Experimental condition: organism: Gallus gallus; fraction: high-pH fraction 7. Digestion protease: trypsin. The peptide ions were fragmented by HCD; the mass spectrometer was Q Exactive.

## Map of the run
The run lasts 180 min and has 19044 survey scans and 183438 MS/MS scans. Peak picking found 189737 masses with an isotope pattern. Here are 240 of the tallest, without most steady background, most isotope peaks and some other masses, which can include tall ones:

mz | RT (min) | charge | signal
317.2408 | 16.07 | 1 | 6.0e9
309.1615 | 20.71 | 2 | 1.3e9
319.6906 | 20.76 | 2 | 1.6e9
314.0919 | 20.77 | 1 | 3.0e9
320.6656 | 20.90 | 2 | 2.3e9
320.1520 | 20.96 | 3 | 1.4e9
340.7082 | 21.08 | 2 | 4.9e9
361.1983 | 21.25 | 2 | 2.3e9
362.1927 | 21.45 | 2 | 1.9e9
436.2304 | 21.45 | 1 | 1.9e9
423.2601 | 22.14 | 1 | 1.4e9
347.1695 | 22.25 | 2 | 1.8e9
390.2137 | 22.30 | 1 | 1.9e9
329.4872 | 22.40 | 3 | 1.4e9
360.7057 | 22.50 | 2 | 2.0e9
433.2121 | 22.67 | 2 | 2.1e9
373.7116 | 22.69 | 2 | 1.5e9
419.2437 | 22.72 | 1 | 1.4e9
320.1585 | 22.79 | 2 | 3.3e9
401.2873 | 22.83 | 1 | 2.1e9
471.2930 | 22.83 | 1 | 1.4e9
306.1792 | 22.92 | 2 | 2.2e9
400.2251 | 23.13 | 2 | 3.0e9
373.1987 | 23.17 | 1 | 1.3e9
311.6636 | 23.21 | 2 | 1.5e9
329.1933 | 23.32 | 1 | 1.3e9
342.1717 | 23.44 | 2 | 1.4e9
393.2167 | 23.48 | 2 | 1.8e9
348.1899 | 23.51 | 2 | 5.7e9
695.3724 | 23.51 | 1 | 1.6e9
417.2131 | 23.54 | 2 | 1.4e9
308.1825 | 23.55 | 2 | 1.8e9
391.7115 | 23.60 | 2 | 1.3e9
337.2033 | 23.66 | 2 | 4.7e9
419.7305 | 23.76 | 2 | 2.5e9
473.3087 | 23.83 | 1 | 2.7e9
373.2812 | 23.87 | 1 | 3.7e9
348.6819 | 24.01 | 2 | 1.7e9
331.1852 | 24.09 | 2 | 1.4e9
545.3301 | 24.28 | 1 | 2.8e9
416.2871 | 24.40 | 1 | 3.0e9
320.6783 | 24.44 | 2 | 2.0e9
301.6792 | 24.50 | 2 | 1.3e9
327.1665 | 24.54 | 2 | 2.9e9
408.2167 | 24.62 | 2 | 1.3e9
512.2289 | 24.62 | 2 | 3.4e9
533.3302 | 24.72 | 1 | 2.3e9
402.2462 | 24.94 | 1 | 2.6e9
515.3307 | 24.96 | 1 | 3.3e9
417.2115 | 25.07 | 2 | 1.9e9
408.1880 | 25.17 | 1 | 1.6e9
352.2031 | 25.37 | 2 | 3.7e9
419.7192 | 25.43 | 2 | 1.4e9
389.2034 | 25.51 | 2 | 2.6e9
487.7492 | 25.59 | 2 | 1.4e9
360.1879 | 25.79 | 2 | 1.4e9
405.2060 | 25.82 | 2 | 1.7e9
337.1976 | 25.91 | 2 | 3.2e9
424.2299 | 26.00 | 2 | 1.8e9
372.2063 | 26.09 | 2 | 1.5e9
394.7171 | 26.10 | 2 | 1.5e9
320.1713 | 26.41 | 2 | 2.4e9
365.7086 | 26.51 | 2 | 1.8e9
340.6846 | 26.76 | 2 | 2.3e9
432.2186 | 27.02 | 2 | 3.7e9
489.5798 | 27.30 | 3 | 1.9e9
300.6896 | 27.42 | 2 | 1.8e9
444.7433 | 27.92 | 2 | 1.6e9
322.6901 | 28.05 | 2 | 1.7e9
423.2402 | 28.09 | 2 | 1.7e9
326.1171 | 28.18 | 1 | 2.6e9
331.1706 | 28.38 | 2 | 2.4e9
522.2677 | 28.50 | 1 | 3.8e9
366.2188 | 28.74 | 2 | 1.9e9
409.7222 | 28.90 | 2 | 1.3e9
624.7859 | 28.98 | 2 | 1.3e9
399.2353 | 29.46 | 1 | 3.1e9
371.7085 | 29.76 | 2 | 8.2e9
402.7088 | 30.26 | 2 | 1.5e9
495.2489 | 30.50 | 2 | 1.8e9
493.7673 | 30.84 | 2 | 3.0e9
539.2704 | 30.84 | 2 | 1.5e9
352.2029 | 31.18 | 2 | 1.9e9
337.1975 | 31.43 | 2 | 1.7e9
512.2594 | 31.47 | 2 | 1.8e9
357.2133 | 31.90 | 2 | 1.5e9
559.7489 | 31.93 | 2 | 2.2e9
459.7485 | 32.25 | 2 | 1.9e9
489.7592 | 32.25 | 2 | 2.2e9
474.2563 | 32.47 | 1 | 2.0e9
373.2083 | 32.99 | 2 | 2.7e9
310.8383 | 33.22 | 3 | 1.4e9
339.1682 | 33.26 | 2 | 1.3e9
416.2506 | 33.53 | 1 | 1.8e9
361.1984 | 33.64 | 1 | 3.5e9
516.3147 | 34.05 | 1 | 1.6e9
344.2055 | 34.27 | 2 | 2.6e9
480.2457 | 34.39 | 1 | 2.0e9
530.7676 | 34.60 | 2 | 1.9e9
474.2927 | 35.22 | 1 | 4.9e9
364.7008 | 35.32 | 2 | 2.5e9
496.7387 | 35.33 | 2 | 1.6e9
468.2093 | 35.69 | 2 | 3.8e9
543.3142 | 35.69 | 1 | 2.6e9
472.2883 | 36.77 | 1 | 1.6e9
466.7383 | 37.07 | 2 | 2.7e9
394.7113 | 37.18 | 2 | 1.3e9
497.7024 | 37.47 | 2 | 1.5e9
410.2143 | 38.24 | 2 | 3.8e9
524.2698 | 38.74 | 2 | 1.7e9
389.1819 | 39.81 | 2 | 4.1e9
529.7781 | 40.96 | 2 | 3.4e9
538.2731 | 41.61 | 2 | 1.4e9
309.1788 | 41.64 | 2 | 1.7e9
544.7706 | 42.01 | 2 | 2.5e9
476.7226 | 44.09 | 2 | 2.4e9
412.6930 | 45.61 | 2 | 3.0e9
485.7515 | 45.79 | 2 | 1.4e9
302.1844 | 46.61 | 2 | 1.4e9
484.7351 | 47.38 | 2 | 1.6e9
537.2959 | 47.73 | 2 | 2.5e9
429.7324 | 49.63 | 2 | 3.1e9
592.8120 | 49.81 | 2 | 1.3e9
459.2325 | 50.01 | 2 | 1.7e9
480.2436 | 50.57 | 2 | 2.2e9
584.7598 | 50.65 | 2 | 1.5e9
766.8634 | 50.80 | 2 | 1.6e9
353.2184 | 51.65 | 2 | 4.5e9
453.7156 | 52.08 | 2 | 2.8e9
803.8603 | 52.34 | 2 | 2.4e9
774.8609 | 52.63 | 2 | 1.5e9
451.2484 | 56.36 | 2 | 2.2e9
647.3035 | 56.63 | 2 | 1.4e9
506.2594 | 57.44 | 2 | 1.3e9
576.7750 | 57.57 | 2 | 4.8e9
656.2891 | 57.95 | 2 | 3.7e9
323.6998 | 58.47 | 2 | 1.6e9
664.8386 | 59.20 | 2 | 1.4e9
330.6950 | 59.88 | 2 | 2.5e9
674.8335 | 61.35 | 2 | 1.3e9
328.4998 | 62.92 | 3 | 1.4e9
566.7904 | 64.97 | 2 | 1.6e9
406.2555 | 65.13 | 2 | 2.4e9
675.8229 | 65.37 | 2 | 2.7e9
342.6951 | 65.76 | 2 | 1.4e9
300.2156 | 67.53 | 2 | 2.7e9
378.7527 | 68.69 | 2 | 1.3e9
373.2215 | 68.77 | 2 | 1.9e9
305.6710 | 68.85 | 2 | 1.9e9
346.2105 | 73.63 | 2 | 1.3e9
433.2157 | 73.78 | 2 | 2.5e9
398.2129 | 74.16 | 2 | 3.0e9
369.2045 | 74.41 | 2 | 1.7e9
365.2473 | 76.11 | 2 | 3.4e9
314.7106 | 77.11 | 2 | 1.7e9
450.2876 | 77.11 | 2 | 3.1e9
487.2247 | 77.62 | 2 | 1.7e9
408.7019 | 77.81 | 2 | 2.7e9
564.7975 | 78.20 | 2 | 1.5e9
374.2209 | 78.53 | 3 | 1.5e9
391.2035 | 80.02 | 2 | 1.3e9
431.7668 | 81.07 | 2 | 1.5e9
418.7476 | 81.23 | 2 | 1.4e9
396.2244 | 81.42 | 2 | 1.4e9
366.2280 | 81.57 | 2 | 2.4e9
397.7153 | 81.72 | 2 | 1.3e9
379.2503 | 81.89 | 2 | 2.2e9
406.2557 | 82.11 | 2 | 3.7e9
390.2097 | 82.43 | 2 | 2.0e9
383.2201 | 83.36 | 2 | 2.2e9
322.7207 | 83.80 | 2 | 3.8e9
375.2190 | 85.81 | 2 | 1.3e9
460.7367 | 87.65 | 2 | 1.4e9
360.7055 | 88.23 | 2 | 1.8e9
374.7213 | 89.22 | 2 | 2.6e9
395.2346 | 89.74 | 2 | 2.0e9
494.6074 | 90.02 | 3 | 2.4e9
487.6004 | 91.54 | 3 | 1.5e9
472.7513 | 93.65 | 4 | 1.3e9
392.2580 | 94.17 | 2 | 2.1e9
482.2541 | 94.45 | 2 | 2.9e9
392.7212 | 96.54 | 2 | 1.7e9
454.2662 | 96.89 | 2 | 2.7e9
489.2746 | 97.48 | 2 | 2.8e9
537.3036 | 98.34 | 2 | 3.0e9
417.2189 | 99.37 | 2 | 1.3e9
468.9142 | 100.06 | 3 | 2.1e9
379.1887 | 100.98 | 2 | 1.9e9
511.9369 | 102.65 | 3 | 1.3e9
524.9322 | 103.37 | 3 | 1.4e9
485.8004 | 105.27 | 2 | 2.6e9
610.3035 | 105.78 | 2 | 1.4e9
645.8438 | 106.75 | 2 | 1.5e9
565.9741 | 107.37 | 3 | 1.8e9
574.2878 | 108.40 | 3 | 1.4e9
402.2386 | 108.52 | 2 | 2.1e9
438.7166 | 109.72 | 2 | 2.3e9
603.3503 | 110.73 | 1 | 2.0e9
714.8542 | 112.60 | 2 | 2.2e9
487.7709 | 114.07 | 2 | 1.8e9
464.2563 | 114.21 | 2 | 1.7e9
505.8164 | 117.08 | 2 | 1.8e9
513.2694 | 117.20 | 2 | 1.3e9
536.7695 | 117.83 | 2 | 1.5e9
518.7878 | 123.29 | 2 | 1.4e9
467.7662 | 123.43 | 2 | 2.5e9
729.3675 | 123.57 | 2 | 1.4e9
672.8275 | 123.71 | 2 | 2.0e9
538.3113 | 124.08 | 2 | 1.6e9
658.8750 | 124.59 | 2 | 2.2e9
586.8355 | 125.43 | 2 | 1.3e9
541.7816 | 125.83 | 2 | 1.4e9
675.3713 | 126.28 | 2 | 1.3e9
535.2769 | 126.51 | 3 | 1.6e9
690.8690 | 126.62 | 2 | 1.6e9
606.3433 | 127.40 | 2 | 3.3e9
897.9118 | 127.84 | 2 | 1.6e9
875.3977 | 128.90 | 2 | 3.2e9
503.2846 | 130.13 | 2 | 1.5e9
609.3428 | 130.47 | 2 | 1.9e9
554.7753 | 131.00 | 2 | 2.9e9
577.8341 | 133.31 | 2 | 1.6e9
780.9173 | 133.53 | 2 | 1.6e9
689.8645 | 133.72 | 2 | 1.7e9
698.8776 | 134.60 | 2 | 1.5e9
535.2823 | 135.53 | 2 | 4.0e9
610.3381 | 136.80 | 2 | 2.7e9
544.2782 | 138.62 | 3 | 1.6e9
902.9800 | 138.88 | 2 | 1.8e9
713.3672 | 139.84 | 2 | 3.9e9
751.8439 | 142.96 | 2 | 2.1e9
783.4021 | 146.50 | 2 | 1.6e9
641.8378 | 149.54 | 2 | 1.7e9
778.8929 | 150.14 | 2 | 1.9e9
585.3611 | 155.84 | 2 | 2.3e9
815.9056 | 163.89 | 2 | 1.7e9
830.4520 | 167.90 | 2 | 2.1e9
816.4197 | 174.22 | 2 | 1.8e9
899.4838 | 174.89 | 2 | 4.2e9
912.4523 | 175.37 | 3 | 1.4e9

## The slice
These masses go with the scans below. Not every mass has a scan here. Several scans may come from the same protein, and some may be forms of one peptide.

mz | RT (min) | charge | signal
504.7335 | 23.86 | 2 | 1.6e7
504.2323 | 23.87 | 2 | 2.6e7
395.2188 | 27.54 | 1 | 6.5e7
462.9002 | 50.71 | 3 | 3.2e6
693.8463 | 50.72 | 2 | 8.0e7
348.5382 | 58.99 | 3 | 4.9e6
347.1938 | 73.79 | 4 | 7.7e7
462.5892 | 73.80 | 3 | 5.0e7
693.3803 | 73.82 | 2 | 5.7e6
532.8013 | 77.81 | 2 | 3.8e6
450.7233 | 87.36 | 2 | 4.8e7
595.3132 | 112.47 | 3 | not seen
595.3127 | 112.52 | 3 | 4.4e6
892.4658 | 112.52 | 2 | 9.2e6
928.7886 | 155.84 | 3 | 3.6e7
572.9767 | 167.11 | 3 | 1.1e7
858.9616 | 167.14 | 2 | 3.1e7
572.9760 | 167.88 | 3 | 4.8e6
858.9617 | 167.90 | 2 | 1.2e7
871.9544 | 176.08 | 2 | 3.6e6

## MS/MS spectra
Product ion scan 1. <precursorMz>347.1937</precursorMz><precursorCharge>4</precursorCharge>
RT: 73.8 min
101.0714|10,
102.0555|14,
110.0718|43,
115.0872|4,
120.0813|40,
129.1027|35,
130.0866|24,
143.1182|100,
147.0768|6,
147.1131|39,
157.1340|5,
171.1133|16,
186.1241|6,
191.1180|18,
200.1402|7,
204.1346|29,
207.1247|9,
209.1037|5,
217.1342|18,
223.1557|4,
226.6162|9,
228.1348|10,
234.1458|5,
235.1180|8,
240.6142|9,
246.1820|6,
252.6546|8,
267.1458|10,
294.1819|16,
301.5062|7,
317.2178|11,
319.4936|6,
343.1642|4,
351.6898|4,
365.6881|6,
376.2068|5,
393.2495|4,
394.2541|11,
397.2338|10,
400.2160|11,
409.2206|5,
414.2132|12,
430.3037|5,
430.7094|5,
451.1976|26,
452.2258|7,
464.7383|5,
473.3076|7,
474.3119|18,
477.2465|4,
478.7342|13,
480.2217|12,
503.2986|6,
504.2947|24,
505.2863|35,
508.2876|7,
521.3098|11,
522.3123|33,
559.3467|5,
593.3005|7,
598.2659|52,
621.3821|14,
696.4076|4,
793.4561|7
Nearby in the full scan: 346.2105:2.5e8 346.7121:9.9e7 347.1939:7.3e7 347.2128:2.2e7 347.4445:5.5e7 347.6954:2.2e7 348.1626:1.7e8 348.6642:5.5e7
Putative peptide: PSSAHLPHELLGK (very high, 99%)
Protein: Small ribosomal subunit protein mS29 (DAP3, A0A8V1ADP8)
Matched peaks:
* 147.11 = y1 +K
* 204.13 = y2 +G
* 317.22 = y3 +L
* 430.30 = y4 +L
* 559.35 = y5 +E
* 696.41 = y6 +H
* 793.46 = y7 +P
* 397.23 = y7(2+)
* 343.16 = b4
* 480.22 = b5 +H
* 240.61 = b5(2+)
* 593.30 = b6 +L
* 414.21 = b8(2+) +PH
* 478.73 = b9(2+) +E
* 319.49 = b9(3+)
* 129.10 = y1-H2O
* 130.09 = y1-NH3
* 186.12 = y2-H2O
* 452.23 = a5
* 409.22 = internal SAHL
* 477.25 = internal LPHE
* 102.06 = imm E
* 110.07 = imm H

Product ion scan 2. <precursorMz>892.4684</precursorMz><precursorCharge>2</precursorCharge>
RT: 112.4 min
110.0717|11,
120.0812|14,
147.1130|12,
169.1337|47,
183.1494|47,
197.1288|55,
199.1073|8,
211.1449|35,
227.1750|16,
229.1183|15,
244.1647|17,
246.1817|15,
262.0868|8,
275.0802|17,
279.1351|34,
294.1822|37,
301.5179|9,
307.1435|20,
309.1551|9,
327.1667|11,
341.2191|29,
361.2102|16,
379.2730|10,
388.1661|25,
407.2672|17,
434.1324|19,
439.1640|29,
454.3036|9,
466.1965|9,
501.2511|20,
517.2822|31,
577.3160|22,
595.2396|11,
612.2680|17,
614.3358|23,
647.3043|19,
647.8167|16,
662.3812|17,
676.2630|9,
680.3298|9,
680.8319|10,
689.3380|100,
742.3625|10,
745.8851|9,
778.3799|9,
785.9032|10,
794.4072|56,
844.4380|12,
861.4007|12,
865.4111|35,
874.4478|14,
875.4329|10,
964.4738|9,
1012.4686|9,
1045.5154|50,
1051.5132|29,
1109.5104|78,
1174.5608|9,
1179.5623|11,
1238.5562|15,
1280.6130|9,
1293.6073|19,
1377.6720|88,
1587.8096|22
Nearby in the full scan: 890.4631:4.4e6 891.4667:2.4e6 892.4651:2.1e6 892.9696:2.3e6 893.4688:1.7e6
Putative peptide: PVPLPTQSVSSSSPLC(+57.02)K (very high, 99%)
Protein: Zinc finger CCCH domain-containing protein 14 (ZC3H14, Q5F3Z9)
Matched peaks:
* 147.11 = y1 +K
* 307.14 = y2 +C(+57.02)
* 517.28 = y4 +PL
* 778.38 = y7 +SSS
* 865.41 = y8 +S
* 964.47 = y9 +V
* 1051.51 = y10 +S
* 1179.56 = y11 +Q
* 1280.61 = y12 +T
* 1377.67 = y13 +P
* 689.34 = y13(2+)
* 745.89 = y14(2+) +L
* 1587.81 = y15 +P
* 794.41 = y15(2+)
* 197.13 = b2 +PV
* 294.18 = b3 +P
* 407.27 = b4 +L
* 680.33 = y13-H2O(2+)
* 680.83 = y13-NH3(2+)
* 785.90 = y15-NH3(2+)
* 169.13 = a2
* 379.27 = a4
* 183.15 = internal PL-CO
* 199.11 = internal PT
* 211.14 = internal PL
* 309.16 = internal PTQ-H2O
* 327.17 = internal PTQ

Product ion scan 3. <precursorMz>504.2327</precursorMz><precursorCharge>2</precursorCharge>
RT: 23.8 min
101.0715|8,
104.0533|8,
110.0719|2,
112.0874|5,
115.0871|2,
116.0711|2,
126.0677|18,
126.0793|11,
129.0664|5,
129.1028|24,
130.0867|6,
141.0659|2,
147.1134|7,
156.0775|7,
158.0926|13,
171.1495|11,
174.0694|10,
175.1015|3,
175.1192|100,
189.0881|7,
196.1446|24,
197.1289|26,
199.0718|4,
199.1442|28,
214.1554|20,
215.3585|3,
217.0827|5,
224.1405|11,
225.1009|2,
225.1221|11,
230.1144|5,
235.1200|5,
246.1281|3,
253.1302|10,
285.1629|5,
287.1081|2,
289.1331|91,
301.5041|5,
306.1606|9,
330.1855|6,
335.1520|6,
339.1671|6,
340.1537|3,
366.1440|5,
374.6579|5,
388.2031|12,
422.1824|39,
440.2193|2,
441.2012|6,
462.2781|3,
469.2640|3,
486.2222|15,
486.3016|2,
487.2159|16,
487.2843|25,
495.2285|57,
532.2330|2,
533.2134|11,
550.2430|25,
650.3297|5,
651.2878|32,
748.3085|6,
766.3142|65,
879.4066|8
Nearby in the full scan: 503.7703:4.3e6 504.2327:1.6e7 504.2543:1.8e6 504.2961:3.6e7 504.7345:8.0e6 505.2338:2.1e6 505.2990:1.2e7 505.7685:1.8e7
Putative peptide: QLDTQSC(+57.02)R (very high, 99%)
Protein: Zinc finger CCCH domain-containing protein 14 (ZC3H14, Q5F3Z9)
Matched peaks:
* 175.12 = y1 +R
* 335.15 = y2 +C(+57.02)
* 422.18 = y3 +S
* 550.24 = y4 +Q
* 651.29 = y5 +T
* 766.31 = y6 +D
* 879.41 = y7 +L
* 158.09 = y1-NH3
* 532.23 = y4-H2O
* 533.21 = y4-NH3
* 748.31 = y6-H2O
* 374.66 = y6-H2O(2+)
* 224.14 = b2-H2O
* 225.12 = b2-NH3
* 339.17 = b3-H2O
* 340.15 = b3-NH3
* 440.22 = b4-H2O
* 441.20 = b4-NH3
* 101.07 = a1
* 214.16 = a2
* 495.23 = p-H2O(2+)
* 189.09 = internal DT-CO
* 199.07 = internal DT-H2O
* 217.08 = internal DT
* 230.11 = internal TQ
* 112.09 = imm R-NH3

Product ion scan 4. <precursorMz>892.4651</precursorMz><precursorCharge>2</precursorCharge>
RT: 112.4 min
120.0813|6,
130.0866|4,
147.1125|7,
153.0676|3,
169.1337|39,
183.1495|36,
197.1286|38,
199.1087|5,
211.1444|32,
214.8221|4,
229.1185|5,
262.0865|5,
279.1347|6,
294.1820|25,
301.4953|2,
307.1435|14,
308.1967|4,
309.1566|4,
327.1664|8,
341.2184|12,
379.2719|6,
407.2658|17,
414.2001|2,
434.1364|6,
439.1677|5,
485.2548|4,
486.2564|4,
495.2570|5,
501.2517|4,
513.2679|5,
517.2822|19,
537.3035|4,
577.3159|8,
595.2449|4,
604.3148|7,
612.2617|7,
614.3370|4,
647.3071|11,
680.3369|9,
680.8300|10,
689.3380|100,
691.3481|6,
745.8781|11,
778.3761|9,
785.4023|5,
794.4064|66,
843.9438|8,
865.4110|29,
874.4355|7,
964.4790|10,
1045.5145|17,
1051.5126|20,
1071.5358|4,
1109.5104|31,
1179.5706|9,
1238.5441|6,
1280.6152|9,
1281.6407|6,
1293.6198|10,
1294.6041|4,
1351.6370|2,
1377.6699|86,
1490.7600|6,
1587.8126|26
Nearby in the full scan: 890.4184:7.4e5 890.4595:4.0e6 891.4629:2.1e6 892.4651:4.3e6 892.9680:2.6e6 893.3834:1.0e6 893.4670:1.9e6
The same precursor as scan 2 and at about the same time. The peaks in common include that scan's y10, y11, y12, y13, y13(2+), y14(2+), y15 and y15(2+).
Putative peptide: PVPLPTQSVSSSSPLC(+57.02)K (very high, 99%)
Protein: Zinc finger CCCH domain-containing protein 14 (ZC3H14, Q5F3Z9)
Matched peaks:
* 147.11 = y1 +K
* 307.14 = y2 +C(+57.02)
* 517.28 = y4 +PL
* 604.31 = y5 +S
* 691.35 = y6 +S
* 778.38 = y7 +S
* 865.41 = y8 +S
* 964.48 = y9 +V
* 1051.51 = y10 +S
* 1179.57 = y11 +Q
* 1280.62 = y12 +T
* 1377.67 = y13 +P
* 689.34 = y13(2+)
* 1490.76 = y14 +L
* 745.88 = y14(2+)
* 1587.81 = y15 +P
* 794.41 = y15(2+)
* 843.94 = y16(2+) +V
* 197.13 = b2 +PV
* 294.18 = b3 +P
* 407.27 = b4 +L
* 130.09 = y1-NH3
* 680.34 = y13-H2O(2+)
* 680.83 = y13-NH3(2+)
* 785.40 = y15-H2O(2+)
* 169.13 = a2
* 379.27 = a4
* 183.15 = internal PL-CO
* 199.11 = internal PT
* 211.14 = internal PL
* 308.20 = internal PLP
* 309.16 = internal PTQ-H2O
* 327.17 = internal PTQ
* 414.20 = internal PTQS
* 513.27 = internal PTQSV
* 537.30 = internal PLPTQ

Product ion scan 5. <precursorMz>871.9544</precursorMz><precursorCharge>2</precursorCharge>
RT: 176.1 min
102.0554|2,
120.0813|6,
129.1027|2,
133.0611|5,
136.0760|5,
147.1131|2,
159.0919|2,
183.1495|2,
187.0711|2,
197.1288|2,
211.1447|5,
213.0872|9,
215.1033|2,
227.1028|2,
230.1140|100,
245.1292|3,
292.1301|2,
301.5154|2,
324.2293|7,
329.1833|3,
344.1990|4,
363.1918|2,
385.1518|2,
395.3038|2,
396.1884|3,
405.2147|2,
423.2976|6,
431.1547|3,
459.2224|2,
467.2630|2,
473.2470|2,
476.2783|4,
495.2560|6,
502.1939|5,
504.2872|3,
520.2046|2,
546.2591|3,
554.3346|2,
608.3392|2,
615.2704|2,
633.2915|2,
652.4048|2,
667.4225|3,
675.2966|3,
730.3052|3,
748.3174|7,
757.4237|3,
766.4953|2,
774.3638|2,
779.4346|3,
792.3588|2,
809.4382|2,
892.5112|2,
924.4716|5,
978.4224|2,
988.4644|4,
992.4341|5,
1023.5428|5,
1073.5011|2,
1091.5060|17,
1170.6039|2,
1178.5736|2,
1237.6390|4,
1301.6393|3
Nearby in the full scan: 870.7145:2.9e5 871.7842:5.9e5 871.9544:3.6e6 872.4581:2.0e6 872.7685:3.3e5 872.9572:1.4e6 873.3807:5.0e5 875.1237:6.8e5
Putative peptide: EGFDALDPFVPILVPN (very high, 99%)
Protein: Small ribosomal subunit protein mS29 (DAP3, A0A8V1ADP8)
Matched peaks:
* 133.06 = y1 +N
* 230.11 = y2 +P
* 329.18 = y3 +V
* 652.40 = y6 +PIL
* 187.07 = b2 +EG
* 520.20 = b5 +FDA
* 633.29 = b6 +L
* 748.32 = b7 +D
* 992.43 = b9 +PF
* 1091.51 = b10 +V
* 1301.64 = b12 +PI
* 213.09 = y2-NH3
* 431.15 = b4-H2O
* 502.19 = b5-H2O
* 730.31 = b7-H2O
* 1073.50 = b10-H2O
* 102.06 = a1
* 183.15 = internal PI-CO
* 197.13 = internal VP
* 211.14 = internal PI
* 245.13 = internal PF
* 324.23 = internal PIL
* 344.20 = internal PFV
* 423.30 = internal VPIL
* 459.22 = internal DPFV
* 554.33 = internal PFVPI
* 667.42 = internal PFVPIL
* 120.08 = imm F

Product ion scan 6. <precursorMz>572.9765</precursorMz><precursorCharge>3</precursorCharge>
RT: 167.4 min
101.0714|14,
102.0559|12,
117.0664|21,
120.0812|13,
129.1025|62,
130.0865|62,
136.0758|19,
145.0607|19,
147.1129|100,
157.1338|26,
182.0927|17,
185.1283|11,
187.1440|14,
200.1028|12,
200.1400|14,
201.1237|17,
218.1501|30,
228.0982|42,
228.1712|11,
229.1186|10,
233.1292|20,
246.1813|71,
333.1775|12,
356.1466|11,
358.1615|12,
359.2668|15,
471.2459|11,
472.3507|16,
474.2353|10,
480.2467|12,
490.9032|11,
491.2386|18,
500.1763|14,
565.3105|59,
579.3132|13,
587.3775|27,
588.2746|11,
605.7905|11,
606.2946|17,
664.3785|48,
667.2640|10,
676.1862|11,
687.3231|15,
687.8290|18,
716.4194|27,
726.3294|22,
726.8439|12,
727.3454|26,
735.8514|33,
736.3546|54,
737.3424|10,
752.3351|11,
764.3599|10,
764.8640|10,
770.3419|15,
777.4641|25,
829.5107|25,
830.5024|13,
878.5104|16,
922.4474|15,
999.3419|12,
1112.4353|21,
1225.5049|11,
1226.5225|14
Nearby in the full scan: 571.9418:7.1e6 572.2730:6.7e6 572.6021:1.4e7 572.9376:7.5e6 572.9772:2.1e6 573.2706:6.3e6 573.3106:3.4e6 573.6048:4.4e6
Putative peptide: SPVSPEELTLVYNLR (high, 90%)
Protein: Small ribosomal subunit protein mS29 (DAP3, A0A8V1ADP8)
Matched peaks:
* 565.31 = y4
* 664.38 = y5 +V
* 777.46 = y6 +L
* 878.51 = y7 +T
* 726.33 = b7
* 922.45 = b9-H2O
* 102.06 = imm E
* 136.08 = imm Y

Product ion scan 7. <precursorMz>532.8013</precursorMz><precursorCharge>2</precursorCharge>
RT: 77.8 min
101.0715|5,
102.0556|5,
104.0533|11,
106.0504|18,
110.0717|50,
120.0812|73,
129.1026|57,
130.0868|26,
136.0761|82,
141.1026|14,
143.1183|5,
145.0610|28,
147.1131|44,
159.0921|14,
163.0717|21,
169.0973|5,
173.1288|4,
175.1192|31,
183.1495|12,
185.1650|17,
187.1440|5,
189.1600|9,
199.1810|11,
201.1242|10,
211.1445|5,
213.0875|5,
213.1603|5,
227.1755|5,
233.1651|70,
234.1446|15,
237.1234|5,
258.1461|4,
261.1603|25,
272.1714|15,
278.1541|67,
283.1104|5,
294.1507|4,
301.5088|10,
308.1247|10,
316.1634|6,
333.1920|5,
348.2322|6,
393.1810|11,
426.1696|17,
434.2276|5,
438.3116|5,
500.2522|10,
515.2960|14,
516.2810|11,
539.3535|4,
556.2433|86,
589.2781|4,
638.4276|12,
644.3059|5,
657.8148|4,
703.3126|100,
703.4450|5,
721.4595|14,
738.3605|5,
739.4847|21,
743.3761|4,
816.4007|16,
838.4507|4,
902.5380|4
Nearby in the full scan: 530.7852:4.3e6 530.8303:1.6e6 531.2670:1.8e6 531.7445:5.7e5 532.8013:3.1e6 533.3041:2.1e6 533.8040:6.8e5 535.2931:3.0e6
Putative peptide: KPIVTVTYGS (high, 90%)
Protein: Zinc finger CCCH domain-containing protein 14 (ZC3H14, Q5F3Z9)
Matched peaks:
* 106.05 = y1 +S
* 163.07 = y2 +G
* 438.31 = b4
* 539.35 = b5 +T
* 638.43 = b6 +V
* 739.48 = b7 +T
* 902.54 = b8 +Y
* 145.06 = y2-H2O
* 308.12 = y3-H2O
* 721.46 = b7-H2O
* 136.08 = imm Y

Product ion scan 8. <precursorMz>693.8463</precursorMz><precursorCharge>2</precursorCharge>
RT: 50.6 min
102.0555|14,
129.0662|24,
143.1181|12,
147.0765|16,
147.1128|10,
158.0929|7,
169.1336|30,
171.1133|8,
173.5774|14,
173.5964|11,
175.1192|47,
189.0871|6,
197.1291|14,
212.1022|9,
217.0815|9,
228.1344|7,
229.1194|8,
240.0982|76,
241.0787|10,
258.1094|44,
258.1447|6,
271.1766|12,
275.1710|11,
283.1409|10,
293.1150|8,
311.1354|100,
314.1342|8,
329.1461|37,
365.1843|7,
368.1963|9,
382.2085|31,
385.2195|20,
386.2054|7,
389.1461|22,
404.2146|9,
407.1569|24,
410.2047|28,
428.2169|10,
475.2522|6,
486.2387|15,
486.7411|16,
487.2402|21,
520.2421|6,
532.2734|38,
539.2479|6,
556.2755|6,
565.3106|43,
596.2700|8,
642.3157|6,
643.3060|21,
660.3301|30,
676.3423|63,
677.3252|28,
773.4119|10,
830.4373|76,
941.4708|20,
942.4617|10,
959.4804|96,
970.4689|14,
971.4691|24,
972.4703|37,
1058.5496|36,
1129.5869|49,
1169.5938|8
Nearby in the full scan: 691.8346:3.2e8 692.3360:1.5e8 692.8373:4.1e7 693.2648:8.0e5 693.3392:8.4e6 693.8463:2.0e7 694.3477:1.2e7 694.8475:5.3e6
Putative peptide: EQAVEGIQGAEQK (very high, 99%)
Protein: Zinc finger CCCH domain-containing protein 14 (ZC3H14, Q5F3Z9)
Matched peaks:
* 147.11 = y1 +K
* 275.17 = y2 +Q
* 404.21 = y3 +E
* 475.25 = y4 +A
* 532.27 = y5 +G
* 660.33 = y6 +Q
* 773.41 = y7 +I
* 830.44 = y8 +G
* 959.48 = y9 +E
* 1058.55 = y10 +V
* 1129.59 = y11 +A
* 258.11 = b2 +EQ
* 329.15 = b3 +A
* 428.22 = b4 +V
* 258.14 = y2-NH3
* 386.21 = y3-H2O
* 642.32 = y6-H2O
* 643.31 = y6-NH3
* 941.47 = y9-H2O
* 942.46 = y9-NH3
* 240.10 = b2-H2O
* 311.14 = b3-H2O
* 410.20 = b4-H2O
* 539.25 = b5-H2O
* 596.27 = b6-H2O
* 102.06 = a1
* 129.07 = internal GA
* 143.12 = internal AV-CO
* 171.11 = internal AV
* 229.12 = internal VE

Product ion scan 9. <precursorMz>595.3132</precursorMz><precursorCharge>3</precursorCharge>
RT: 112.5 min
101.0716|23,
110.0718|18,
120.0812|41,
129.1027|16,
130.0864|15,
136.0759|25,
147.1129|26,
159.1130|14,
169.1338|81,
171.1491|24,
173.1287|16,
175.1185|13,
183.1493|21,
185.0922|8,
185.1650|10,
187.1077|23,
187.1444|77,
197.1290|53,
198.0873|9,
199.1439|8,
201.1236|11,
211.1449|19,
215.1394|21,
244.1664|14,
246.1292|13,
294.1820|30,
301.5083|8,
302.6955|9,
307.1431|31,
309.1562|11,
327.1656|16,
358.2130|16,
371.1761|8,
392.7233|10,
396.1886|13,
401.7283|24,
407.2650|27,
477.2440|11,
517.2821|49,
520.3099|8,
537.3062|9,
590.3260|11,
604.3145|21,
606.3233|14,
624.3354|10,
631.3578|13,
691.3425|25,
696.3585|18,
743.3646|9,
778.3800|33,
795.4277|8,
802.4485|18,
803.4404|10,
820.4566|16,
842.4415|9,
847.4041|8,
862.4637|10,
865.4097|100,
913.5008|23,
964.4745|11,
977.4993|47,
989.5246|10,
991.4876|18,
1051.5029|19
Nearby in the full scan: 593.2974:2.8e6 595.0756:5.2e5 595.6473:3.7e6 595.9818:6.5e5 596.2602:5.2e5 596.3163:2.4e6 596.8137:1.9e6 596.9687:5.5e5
The same neutral mass as scan 4, in a different charge state and at about the same time. Shared peaks include that scan's y2, y4, y5, y6, y7, y8, y9 and y10.
Putative peptide: PVPLPTQSVSSSSPLC(+57.02)K (very high, 99%)
Protein: Zinc finger CCCH domain-containing protein 14 (ZC3H14, Q5F3Z9)
Matched peaks:
* 147.11 = y1 +K
* 307.14 = y2 +C(+57.02)
* 517.28 = y4 +PL
* 604.31 = y5 +S
* 691.34 = y6 +S
* 778.38 = y7 +S
* 865.41 = y8 +S
* 964.47 = y9 +V
* 1051.50 = y10 +S
* 197.13 = b2 +PV
* 294.18 = b3 +P
* 407.27 = b4 +L
* 820.46 = b8
* 129.10 = y1-H2O
* 130.09 = y1-NH3
* 847.40 = y8-H2O
* 802.45 = b8-H2O
* 803.44 = b8-NH3
* 989.52 = b10-NH3
* 169.13 = a2
* 159.11 = internal SV-CO
* 183.15 = internal PL-CO
* 185.09 = internal SP
* 187.11 = internal SV
* 211.14 = internal PL
* 309.16 = internal PTQ-H2O
* 327.17 = internal PTQ
* 371.18 = internal PLC(+57.02)
* 537.31 = internal PLPTQ
* 624.34 = internal PLPTQS
* 101.07 = imm Q

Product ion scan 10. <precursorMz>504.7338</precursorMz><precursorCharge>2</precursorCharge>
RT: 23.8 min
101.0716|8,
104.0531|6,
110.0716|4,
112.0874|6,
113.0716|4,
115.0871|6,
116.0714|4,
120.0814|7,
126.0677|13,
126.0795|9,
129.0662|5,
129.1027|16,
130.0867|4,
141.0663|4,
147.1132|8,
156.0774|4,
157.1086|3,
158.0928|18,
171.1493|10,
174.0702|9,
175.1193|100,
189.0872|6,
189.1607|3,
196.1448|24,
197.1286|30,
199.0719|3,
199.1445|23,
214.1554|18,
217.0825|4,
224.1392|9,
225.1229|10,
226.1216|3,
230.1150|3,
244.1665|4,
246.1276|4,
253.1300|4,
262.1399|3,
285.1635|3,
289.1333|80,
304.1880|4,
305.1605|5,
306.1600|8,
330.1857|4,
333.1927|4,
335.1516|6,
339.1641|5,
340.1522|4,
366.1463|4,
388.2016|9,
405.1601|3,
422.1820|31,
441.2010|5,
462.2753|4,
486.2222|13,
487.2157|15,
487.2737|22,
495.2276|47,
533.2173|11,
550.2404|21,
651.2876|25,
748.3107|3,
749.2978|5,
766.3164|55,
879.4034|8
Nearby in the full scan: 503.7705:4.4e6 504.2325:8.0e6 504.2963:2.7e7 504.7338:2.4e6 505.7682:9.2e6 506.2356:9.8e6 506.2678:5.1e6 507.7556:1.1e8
Putative peptide: QLDTQSC(+57.02)R isolated at M+1 (very high, 99%)
Protein: Zinc finger CCCH domain-containing protein 14 (ZC3H14, Q5F3Z9)
Matched peaks:
* 175.12 = y1 +R
* 335.15 = y2 +C(+57.02)
* 422.18 = y3 +S
* 550.24 = y4 +Q
* 651.29 = y5 +T
* 766.32 = y6 +D
* 879.40 = y7 +L
* 157.11 = y1-H2O
* 158.09 = y1-NH3
* 405.16 = y3-NH3
* 533.22 = y4-NH3
* 748.31 = y6-H2O
* 749.30 = y6-NH3
* 224.14 = b2-H2O
* 225.12 = b2-NH3
* 339.16 = b3-H2O
* 340.15 = b3-NH3
* 441.20 = b4-NH3
* 101.07 = a1
* 214.16 = a2
* 495.23 = p-H2O(2+)
* 189.09 = internal DT-CO
* 199.07 = internal DT-H2O
* 217.08 = internal DT
* 230.12 = internal TQ
* 112.09 = imm R-NH3

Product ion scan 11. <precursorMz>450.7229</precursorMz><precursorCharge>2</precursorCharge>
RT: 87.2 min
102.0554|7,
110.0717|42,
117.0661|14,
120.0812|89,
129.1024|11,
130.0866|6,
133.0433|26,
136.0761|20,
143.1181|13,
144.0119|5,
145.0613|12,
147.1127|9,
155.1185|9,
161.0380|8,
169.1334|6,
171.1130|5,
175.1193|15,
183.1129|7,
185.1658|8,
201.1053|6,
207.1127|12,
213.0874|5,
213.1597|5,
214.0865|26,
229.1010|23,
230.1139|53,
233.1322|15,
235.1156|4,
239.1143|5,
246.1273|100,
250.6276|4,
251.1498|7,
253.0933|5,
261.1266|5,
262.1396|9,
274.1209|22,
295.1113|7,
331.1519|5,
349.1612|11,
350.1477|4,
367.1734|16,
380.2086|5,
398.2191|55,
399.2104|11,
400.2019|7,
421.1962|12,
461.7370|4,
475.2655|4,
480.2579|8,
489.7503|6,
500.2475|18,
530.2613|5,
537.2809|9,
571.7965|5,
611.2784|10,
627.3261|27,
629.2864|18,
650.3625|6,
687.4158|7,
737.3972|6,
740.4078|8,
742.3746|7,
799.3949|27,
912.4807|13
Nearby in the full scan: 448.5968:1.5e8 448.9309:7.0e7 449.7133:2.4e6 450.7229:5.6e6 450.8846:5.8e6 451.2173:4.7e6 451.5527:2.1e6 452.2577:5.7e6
Putative peptide: C(+57.02)LFIHPN (very high, 99%)
Protein: Zinc finger CCCH domain-containing protein 14 (ZC3H14, Q5F3Z9)
Matched peaks:
* 230.11 = y2 +PN
* 367.17 = y3 +H
* 480.26 = y4 +I
* 627.33 = y5 +F
* 740.41 = y6 +L
* 274.12 = b2 +C(+57.02)L
* 213.09 = y2-NH3
* 349.16 = y3-H2O
* 350.15 = y3-NH3
* 133.04 = a1
* 246.13 = a2
* 251.15 = internal IH
* 398.22 = internal FIH
* 110.07 = imm H
* 120.08 = imm F

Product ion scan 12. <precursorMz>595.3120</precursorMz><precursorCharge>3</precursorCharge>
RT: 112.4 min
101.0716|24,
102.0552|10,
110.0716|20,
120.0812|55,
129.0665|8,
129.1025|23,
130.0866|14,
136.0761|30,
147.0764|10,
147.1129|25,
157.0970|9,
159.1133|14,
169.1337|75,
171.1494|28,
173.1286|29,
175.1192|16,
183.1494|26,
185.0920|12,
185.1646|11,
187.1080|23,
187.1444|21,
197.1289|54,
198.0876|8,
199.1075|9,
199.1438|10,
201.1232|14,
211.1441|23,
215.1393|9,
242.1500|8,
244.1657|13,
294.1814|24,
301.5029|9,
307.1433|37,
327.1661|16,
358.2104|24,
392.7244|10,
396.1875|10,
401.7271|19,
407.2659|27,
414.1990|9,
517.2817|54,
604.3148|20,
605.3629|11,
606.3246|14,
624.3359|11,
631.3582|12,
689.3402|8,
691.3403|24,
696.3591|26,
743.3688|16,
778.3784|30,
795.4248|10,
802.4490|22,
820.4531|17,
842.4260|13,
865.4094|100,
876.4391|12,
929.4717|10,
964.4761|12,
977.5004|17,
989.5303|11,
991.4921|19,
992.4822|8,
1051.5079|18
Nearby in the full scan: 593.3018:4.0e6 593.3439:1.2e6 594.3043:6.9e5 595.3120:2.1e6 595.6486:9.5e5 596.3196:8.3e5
The same neutral mass as scan 4, in a different charge state and at about the same time. Recurring here: scan 4's y4, y5, y6, y7, y8, y9, y10 and y13(2+).
Putative peptide: PVPLPTQSVSSSSPLC(+57.02)K (very high, 99%)
Protein: Zinc finger CCCH domain-containing protein 14 (ZC3H14, Q5F3Z9)
Matched peaks:
* 147.11 = y1 +K
* 307.14 = y2 +C(+57.02)
* 517.28 = y4 +PL
* 604.31 = y5 +S
* 691.34 = y6 +S
* 778.38 = y7 +S
* 865.41 = y8 +S
* 964.48 = y9 +V
* 1051.51 = y10 +S
* 689.34 = y13(2+) +PTQ
* 197.13 = b2 +PV
* 294.18 = b3 +P
* 407.27 = b4 +L
* 605.36 = b6 +PT
* 820.45 = b8 +QS
* 129.10 = y1-H2O
* 130.09 = y1-NH3
* 802.45 = b8-H2O
* 989.53 = b10-NH3
* 169.13 = a2
* 157.10 = internal SP-CO
* 159.11 = internal SV-CO
* 183.15 = internal PL-CO
* 185.09 = internal SP
* 187.11 = internal SV
* 199.11 = internal PT
* 211.14 = internal PL
* 327.17 = internal PTQ
* 414.20 = internal PTQS
* 624.34 = internal PLPTQS
* 101.07 = imm Q

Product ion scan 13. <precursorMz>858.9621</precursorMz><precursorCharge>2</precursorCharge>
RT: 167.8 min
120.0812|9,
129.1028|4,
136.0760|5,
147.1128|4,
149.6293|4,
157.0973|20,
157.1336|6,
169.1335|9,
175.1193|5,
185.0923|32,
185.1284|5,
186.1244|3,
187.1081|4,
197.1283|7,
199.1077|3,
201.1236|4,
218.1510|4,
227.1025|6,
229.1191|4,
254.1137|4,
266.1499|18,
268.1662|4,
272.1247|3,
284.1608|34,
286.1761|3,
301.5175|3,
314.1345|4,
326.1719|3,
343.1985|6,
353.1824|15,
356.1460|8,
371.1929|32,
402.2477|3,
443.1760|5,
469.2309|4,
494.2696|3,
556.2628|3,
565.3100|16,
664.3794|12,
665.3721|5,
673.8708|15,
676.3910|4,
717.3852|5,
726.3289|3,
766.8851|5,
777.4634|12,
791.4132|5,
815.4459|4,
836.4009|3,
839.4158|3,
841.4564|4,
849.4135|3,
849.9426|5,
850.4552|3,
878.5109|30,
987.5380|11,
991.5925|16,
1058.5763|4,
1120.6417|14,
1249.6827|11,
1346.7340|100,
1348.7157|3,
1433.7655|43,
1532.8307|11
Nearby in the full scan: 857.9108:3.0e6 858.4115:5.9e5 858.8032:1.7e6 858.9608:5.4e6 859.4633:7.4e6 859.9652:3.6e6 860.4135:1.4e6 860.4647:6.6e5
Same neutral mass as scan 6, at another charge and at about the same time. Recurring here: scan 6's b7, y4, y5, y6 and y7.
Putative peptide: SPVSPEELTLVYNLR (very high, 99%)
Protein: Small ribosomal subunit protein mS29 (DAP3, A0A8V1ADP8)
Matched peaks:
* 175.12 = y1 +R
* 402.25 = y3 +NL
* 565.31 = y4 +Y
* 664.38 = y5 +V
* 777.46 = y6 +L
* 878.51 = y7 +T
* 991.59 = y8 +L
* 1120.64 = y9 +E
* 1249.68 = y10 +E
* 1346.73 = y11 +P
* 673.87 = y11(2+)
* 1433.77 = y12 +S
* 717.39 = y12(2+)
* 1532.83 = y13 +V
* 815.45 = y14(2+) +P
* 185.09 = b2 +SP
* 284.16 = b3 +V
* 371.19 = b4 +S
* 726.33 = b7 +PEE
* 839.42 = b8 +L
* 266.15 = b3-H2O
* 353.18 = b4-H2O
* 157.10 = a2
* 343.20 = a4
* 850.46 = p-NH3(2+)
* 169.13 = internal PV-CO
* 187.11 = internal VS
* 197.13 = internal PV
* 199.11 = internal PE-CO
* 227.10 = internal PE
* 314.13 = internal SPE
* 356.15 = internal PEE
* 443.18 = internal SPEE
* 469.23 = internal PEEL
* 136.08 = imm Y

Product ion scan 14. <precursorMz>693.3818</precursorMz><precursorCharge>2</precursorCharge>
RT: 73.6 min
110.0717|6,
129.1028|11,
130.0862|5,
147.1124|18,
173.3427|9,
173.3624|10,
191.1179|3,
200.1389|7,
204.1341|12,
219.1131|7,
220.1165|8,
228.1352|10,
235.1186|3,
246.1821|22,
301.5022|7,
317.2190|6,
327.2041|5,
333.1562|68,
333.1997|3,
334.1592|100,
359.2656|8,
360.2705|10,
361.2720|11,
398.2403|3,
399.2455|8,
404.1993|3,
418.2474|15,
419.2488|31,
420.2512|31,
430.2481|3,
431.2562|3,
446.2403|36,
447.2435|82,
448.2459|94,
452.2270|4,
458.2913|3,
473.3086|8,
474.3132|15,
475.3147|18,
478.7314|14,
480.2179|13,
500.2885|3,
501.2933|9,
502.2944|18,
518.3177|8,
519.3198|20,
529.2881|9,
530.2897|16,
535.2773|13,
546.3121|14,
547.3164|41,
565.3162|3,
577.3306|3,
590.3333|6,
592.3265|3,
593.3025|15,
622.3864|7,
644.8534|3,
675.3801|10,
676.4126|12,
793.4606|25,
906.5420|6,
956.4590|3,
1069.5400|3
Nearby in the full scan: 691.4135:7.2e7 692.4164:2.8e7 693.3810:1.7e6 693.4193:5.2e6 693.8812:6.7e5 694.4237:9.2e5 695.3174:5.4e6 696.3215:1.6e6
The same neutral mass as scan 1, in a different charge state and at about the same time. The peaks in common include that scan's b5, b6, b9(2+), y1, y2, y3 and y7.
Putative peptide: PSSAHLPHELLGK (high, 85%)
Protein: Small ribosomal subunit protein mS29 (DAP3, A0A8V1ADP8)
Matched peaks:
* 147.11 = y1 +K
* 204.13 = y2 +G
* 317.22 = y3 +L
* 793.46 = y7
* 906.54 = y8 +L
* 644.85 = y12(2+)
* 480.22 = b5
* 593.30 = b6 +L
* 956.46 = b9 +PHE
* 478.73 = b9(2+)
* 1069.54 = b10 +L
* 535.28 = b10(2+)
* 129.10 = y1-H2O
* 130.09 = y1-NH3
* 592.33 = y11-H2O(2+)
* 452.23 = a5
* 110.07 = imm H

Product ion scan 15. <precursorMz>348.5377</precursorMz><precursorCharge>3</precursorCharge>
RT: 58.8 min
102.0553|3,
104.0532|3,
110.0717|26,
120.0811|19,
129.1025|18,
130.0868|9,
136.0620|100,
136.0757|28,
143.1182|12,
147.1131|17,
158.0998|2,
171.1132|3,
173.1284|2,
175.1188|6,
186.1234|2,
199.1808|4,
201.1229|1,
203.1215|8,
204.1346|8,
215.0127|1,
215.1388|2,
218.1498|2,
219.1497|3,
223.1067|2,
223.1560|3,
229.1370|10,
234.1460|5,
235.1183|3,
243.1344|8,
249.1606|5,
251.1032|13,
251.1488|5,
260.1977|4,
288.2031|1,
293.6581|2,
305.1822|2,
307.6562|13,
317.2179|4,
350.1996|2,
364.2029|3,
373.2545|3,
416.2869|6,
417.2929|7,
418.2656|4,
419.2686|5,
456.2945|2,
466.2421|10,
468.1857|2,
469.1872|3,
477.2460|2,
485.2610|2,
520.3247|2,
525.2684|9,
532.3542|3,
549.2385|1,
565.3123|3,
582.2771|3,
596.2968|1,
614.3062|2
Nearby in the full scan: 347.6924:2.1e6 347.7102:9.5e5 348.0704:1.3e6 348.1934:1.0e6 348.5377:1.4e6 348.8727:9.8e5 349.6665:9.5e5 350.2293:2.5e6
Compared with scan 1, the neutral mass is about 342.15 Da lighter. Shared peaks include that scan's y1, y2 and y3. Moved by the same mass, divided by the ion's charge: scan 1's b6 to 251.15 (b2 here), b8(2+) to 243.13 (b4(2+) here), b9(2+) to 307.66 (b5(2+) here).
Putative peptide: HLPHELLGK (very high, 99%)
Protein: Small ribosomal subunit protein mS29 (DAP3, A0A8V1ADP8)
Matched peaks:
* 147.11 = y1 +K
* 204.13 = y2 +G
* 317.22 = y3 +L
* 251.15 = b2 +HL
* 485.26 = b4 +PH
* 243.13 = b4(2+)
* 614.31 = b5 +E
* 307.66 = b5(2+)
* 364.20 = b6(2+) +L
* 129.10 = y1-H2O
* 130.09 = y1-NH3
* 186.12 = y2-H2O
* 596.30 = b5-H2O
* 223.16 = a2
* 477.25 = internal LPHE
* 102.06 = imm E
* 110.07 = imm H

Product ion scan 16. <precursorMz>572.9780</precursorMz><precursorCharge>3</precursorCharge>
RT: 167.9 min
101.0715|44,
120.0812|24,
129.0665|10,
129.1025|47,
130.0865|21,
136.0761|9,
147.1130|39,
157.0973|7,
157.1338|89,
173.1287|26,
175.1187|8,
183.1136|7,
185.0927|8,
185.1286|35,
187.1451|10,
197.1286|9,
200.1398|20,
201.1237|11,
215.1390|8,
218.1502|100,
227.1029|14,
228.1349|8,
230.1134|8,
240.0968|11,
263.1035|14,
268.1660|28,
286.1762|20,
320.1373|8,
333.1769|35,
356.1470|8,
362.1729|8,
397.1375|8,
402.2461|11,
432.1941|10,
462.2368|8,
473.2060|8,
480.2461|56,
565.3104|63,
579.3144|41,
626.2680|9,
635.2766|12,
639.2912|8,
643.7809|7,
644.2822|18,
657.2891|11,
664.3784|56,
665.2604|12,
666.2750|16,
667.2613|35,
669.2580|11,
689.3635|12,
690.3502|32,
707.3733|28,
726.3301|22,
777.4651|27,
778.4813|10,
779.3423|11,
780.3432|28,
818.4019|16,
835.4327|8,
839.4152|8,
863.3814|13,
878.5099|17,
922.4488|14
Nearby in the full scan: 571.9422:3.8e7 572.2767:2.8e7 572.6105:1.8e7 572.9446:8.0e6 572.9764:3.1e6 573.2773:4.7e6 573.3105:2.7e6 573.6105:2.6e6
The same neutral mass as scan 13, in a different charge state and at about the same time. Shared peaks include that scan's b7, b8, y1, y3, y4, y5, y6 and y7.
Putative peptide: SPVSPEELTLVYNLR (very high, 99%)
Protein: Small ribosomal subunit protein mS29 (DAP3, A0A8V1ADP8)
Matched peaks:
* 175.12 = y1 +R
* 402.25 = y3 +NL
* 565.31 = y4 +Y
* 664.38 = y5 +V
* 777.47 = y6 +L
* 878.51 = y7 +T
* 185.09 = b2 +SP
* 726.33 = b7
* 839.42 = b8 +L
* 922.45 = b9-H2O
* 157.10 = a2
* 136.08 = imm Y

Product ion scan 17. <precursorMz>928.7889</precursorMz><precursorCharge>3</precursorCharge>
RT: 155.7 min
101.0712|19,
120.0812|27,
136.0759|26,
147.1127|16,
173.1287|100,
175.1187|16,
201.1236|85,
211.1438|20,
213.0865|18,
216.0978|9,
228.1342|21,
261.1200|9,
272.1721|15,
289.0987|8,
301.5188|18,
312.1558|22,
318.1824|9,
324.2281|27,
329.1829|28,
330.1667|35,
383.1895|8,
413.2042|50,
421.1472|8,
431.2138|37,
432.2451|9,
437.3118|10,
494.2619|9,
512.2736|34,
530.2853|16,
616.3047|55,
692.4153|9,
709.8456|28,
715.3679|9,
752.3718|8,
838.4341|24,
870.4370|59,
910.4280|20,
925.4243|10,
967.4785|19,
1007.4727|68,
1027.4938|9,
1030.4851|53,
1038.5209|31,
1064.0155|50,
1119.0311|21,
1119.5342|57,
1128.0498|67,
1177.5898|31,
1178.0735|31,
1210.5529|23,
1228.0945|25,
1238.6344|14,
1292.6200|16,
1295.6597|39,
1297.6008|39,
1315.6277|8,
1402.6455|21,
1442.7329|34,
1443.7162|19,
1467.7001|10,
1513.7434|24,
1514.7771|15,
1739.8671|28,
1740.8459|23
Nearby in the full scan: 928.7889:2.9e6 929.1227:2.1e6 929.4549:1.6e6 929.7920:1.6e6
Putative peptide: SLETVQLC(+57.02)NPEAFGSLAESYRPTSK (very high, 99%)
Protein: Zinc finger CCCH domain-containing protein 14 (ZC3H14, Q5F3Z9)
Matched peaks:
* 147.11 = y1 +K
* 432.25 = y4 +PTS
* 838.43 = y7 +SYR
* 967.48 = y8 +E
* 1038.52 = y9 +A
* 1238.63 = y11 +SL
* 1295.66 = y12 +G
* 1442.73 = y13 +F
* 1513.74 = y14 +A
* 1739.87 = y16 +PE
* 870.44 = y16(2+)
* 1007.47 = y18(2+) +C(+57.02)N
* 1064.02 = y19(2+) +L
* 1128.05 = y20(2+) +Q
* 1177.59 = y21(2+) +V
* 1228.09 = y22(2+) +T
* 1292.62 = y23(2+) +E
* 201.12 = b2 +SL
* 330.17 = b3 +E
* 431.21 = b4 +T
* 530.29 = b5 +V
* 1119.03 = y20-H2O(2+)
* 1119.53 = y20-NH3(2+)
* 312.16 = b3-H2O
* 413.20 = b4-H2O
* 512.27 = b5-H2O
* 1027.49 = b9-H2O
* 173.13 = a2
* 228.13 = internal VQ
* 329.18 = internal TVQ
* 101.07 = imm Q
* 120.08 = imm F
* 136.08 = imm Y

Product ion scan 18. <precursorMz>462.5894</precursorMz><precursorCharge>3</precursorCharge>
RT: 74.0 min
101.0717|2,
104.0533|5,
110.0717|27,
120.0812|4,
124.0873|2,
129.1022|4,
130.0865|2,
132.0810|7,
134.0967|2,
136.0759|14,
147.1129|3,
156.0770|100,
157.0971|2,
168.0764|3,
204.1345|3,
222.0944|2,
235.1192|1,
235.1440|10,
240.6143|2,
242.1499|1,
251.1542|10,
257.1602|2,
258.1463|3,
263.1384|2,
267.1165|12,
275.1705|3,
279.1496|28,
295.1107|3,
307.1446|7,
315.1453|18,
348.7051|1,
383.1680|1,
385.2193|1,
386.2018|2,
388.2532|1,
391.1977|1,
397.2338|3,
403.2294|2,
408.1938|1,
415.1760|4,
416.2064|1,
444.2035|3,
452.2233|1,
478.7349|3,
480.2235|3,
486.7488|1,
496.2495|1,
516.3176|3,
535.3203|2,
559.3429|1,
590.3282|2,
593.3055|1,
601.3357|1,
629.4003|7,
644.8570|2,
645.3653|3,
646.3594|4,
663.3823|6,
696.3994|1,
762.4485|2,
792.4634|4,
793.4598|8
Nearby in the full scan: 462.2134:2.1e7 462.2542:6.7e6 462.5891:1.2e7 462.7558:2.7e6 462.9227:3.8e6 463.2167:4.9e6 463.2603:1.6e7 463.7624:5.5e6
The same neutral mass as scan 1, at another charge and at about the same time. The peaks in common include that scan's b6, b9(2+), y1, y2, y5, y6, y7 and y7(2+).
Putative peptide: PSSAHLPHELLGK (very high, 98%)
Protein: Small ribosomal subunit protein mS29 (DAP3, A0A8V1ADP8)
Matched peaks:
* 147.11 = y1 +K
* 204.13 = y2 +G
* 559.34 = y5 +ELL
* 696.40 = y6 +H
* 348.71 = y6(2+)
* 793.46 = y7 +P
* 397.23 = y7(2+)
* 601.34 = y11(2+)
* 644.86 = y12(2+) +S
* 480.22 = b5
* 240.61 = b5(2+)
* 593.31 = b6 +L
* 478.73 = b9(2+) +PHE
* 129.10 = y1-H2O
* 130.09 = y1-NH3
* 157.10 = a2
* 452.22 = a5
* 110.07 = imm H

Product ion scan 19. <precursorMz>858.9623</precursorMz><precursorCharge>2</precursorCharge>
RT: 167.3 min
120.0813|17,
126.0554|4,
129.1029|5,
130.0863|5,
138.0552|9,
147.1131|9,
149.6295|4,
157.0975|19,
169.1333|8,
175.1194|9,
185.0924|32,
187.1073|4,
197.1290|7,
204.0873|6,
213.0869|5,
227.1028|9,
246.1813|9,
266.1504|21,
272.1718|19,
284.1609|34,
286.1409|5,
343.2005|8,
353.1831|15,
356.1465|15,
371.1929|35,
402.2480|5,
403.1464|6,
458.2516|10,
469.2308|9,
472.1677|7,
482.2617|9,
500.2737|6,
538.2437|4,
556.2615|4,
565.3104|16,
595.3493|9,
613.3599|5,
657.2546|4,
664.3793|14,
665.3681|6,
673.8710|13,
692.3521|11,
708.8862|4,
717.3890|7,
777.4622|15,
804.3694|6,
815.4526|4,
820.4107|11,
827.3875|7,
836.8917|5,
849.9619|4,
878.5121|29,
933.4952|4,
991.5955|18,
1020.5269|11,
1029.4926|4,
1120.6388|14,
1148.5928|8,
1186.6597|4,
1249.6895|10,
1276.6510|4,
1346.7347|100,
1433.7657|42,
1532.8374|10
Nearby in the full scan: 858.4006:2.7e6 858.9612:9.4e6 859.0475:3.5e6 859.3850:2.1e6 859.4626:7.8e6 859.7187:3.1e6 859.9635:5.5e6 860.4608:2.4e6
The same precursor as scan 13. Recurring here: that scan's y9, y10, y11, y11(2+), y12, y12(2+), y13 and y14(2+).
Putative peptide: SPVSPEELTLVYNLR (very high, 99%)
Protein: Small ribosomal subunit protein mS29 (DAP3, A0A8V1ADP8)
Matched peaks:
* 175.12 = y1 +R
* 402.25 = y3 +NL
* 565.31 = y4 +Y
* 664.38 = y5 +V
* 777.46 = y6 +L
* 878.51 = y7 +T
* 991.60 = y8 +L
* 1120.64 = y9 +E
* 1249.69 = y10 +E
* 1346.73 = y11 +P
* 673.87 = y11(2+)
* 1433.77 = y12 +S
* 717.39 = y12(2+)
* 1532.84 = y13 +V
* 815.45 = y14(2+) +P
* 185.09 = b2 +SP
* 284.16 = b3 +V
* 371.19 = b4 +S
* 266.15 = b3-H2O
* 353.18 = b4-H2O
* 157.10 = a2
* 343.20 = a4
* 849.96 = p-H2O(2+)
* 169.13 = internal PV-CO
* 187.11 = internal VS
* 197.13 = internal PV
* 227.10 = internal PE
* 356.15 = internal PEE
* 469.23 = internal PEEL

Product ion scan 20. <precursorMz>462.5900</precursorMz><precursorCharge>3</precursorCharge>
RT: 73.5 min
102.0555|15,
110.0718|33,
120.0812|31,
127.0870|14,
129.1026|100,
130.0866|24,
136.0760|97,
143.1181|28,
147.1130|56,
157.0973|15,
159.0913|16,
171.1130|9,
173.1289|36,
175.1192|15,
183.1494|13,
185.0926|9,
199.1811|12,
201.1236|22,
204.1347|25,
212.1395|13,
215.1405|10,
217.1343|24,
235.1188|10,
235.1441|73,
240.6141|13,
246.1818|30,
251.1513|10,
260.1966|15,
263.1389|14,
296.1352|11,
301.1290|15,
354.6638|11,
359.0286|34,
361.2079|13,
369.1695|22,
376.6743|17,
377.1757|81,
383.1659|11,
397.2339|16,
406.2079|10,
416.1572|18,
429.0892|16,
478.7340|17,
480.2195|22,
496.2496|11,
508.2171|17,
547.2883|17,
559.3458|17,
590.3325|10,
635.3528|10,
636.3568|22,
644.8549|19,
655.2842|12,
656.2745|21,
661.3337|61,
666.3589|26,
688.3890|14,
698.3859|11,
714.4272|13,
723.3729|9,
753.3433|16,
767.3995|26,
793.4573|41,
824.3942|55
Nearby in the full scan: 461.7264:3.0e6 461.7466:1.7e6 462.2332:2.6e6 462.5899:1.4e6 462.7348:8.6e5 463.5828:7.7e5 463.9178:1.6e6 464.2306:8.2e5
Same neutral mass as scan 14, in a different charge state and at about the same time. Shared peaks include that scan's b5, b9(2+), y1, y2, y7 and y12(2+).
Putative peptide: PSSAHLPHELLGK (very high, 99%)
Protein: Small ribosomal subunit protein mS29 (DAP3, A0A8V1ADP8)
Matched peaks:
* 147.11 = y1 +K
* 204.13 = y2 +G
* 559.35 = y5 +ELL
* 793.46 = y7 +PH
* 397.23 = y7(2+)
* 644.85 = y12(2+)
* 185.09 = b2 +PS
* 480.22 = b5 +SAH
* 240.61 = b5(2+)
* 478.73 = b9(2+)
* 129.10 = y1-H2O
* 130.09 = y1-NH3
* 157.10 = a2
* 296.14 = internal SAH
* 383.17 = internal SSAH
* 590.33 = internal PHELL
* 102.06 = imm E
* 110.07 = imm H

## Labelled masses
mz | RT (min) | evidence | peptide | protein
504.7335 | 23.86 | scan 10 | QLDTQSC(+57.02)R isolated at M+1 | ZC3H14
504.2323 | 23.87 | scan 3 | QLDTQSC(+57.02)R | ZC3H14
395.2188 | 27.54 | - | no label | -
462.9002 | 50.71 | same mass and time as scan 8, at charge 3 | EQAVEGIQGAEQK | ZC3H14
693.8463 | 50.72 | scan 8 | EQAVEGIQGAEQK | ZC3H14
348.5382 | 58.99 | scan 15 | HLPHELLGK | DAP3
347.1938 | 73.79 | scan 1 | PSSAHLPHELLGK | DAP3
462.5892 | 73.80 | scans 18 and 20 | PSSAHLPHELLGK | DAP3
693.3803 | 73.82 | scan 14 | PSSAHLPHELLGK | DAP3
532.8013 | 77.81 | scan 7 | KPIVTVTYGS | ZC3H14
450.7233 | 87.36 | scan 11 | C(+57.02)LFIHPN | ZC3H14
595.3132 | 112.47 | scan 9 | PVPLPTQSVSSSSPLC(+57.02)K | ZC3H14
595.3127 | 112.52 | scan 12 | PVPLPTQSVSSSSPLC(+57.02)K | ZC3H14
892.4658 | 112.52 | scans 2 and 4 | PVPLPTQSVSSSSPLC(+57.02)K | ZC3H14
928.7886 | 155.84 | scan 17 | SLETVQLC(+57.02)NPEAFGSLAESYRPTSK | ZC3H14
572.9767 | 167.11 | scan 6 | SPVSPEELTLVYNLR | DAP3
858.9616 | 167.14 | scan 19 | SPVSPEELTLVYNLR | DAP3
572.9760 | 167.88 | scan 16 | SPVSPEELTLVYNLR | DAP3
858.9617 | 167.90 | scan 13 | SPVSPEELTLVYNLR | DAP3
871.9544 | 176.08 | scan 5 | EGFDALDPFVPILVPN | DAP3

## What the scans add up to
- Scans 1, 5, 6, 13, 14, 15, 16, 18, 19 and 20: 4 peptides of Small ribosomal subunit protein mS29 (DAP3, A0A8V1ADP8). These scans cover residues 292-306 and 331-359 of its 410 residues.
- Scans 2, 3, 4, 7, 8, 9, 10, 11, 12 and 17: 6 peptides of Zinc finger CCCH domain-containing protein 14 (ZC3H14, Q5F3Z9). These scans cover residues 198-207, 243-275, 416-428, 627-633 and 661-677 of its 730 residues.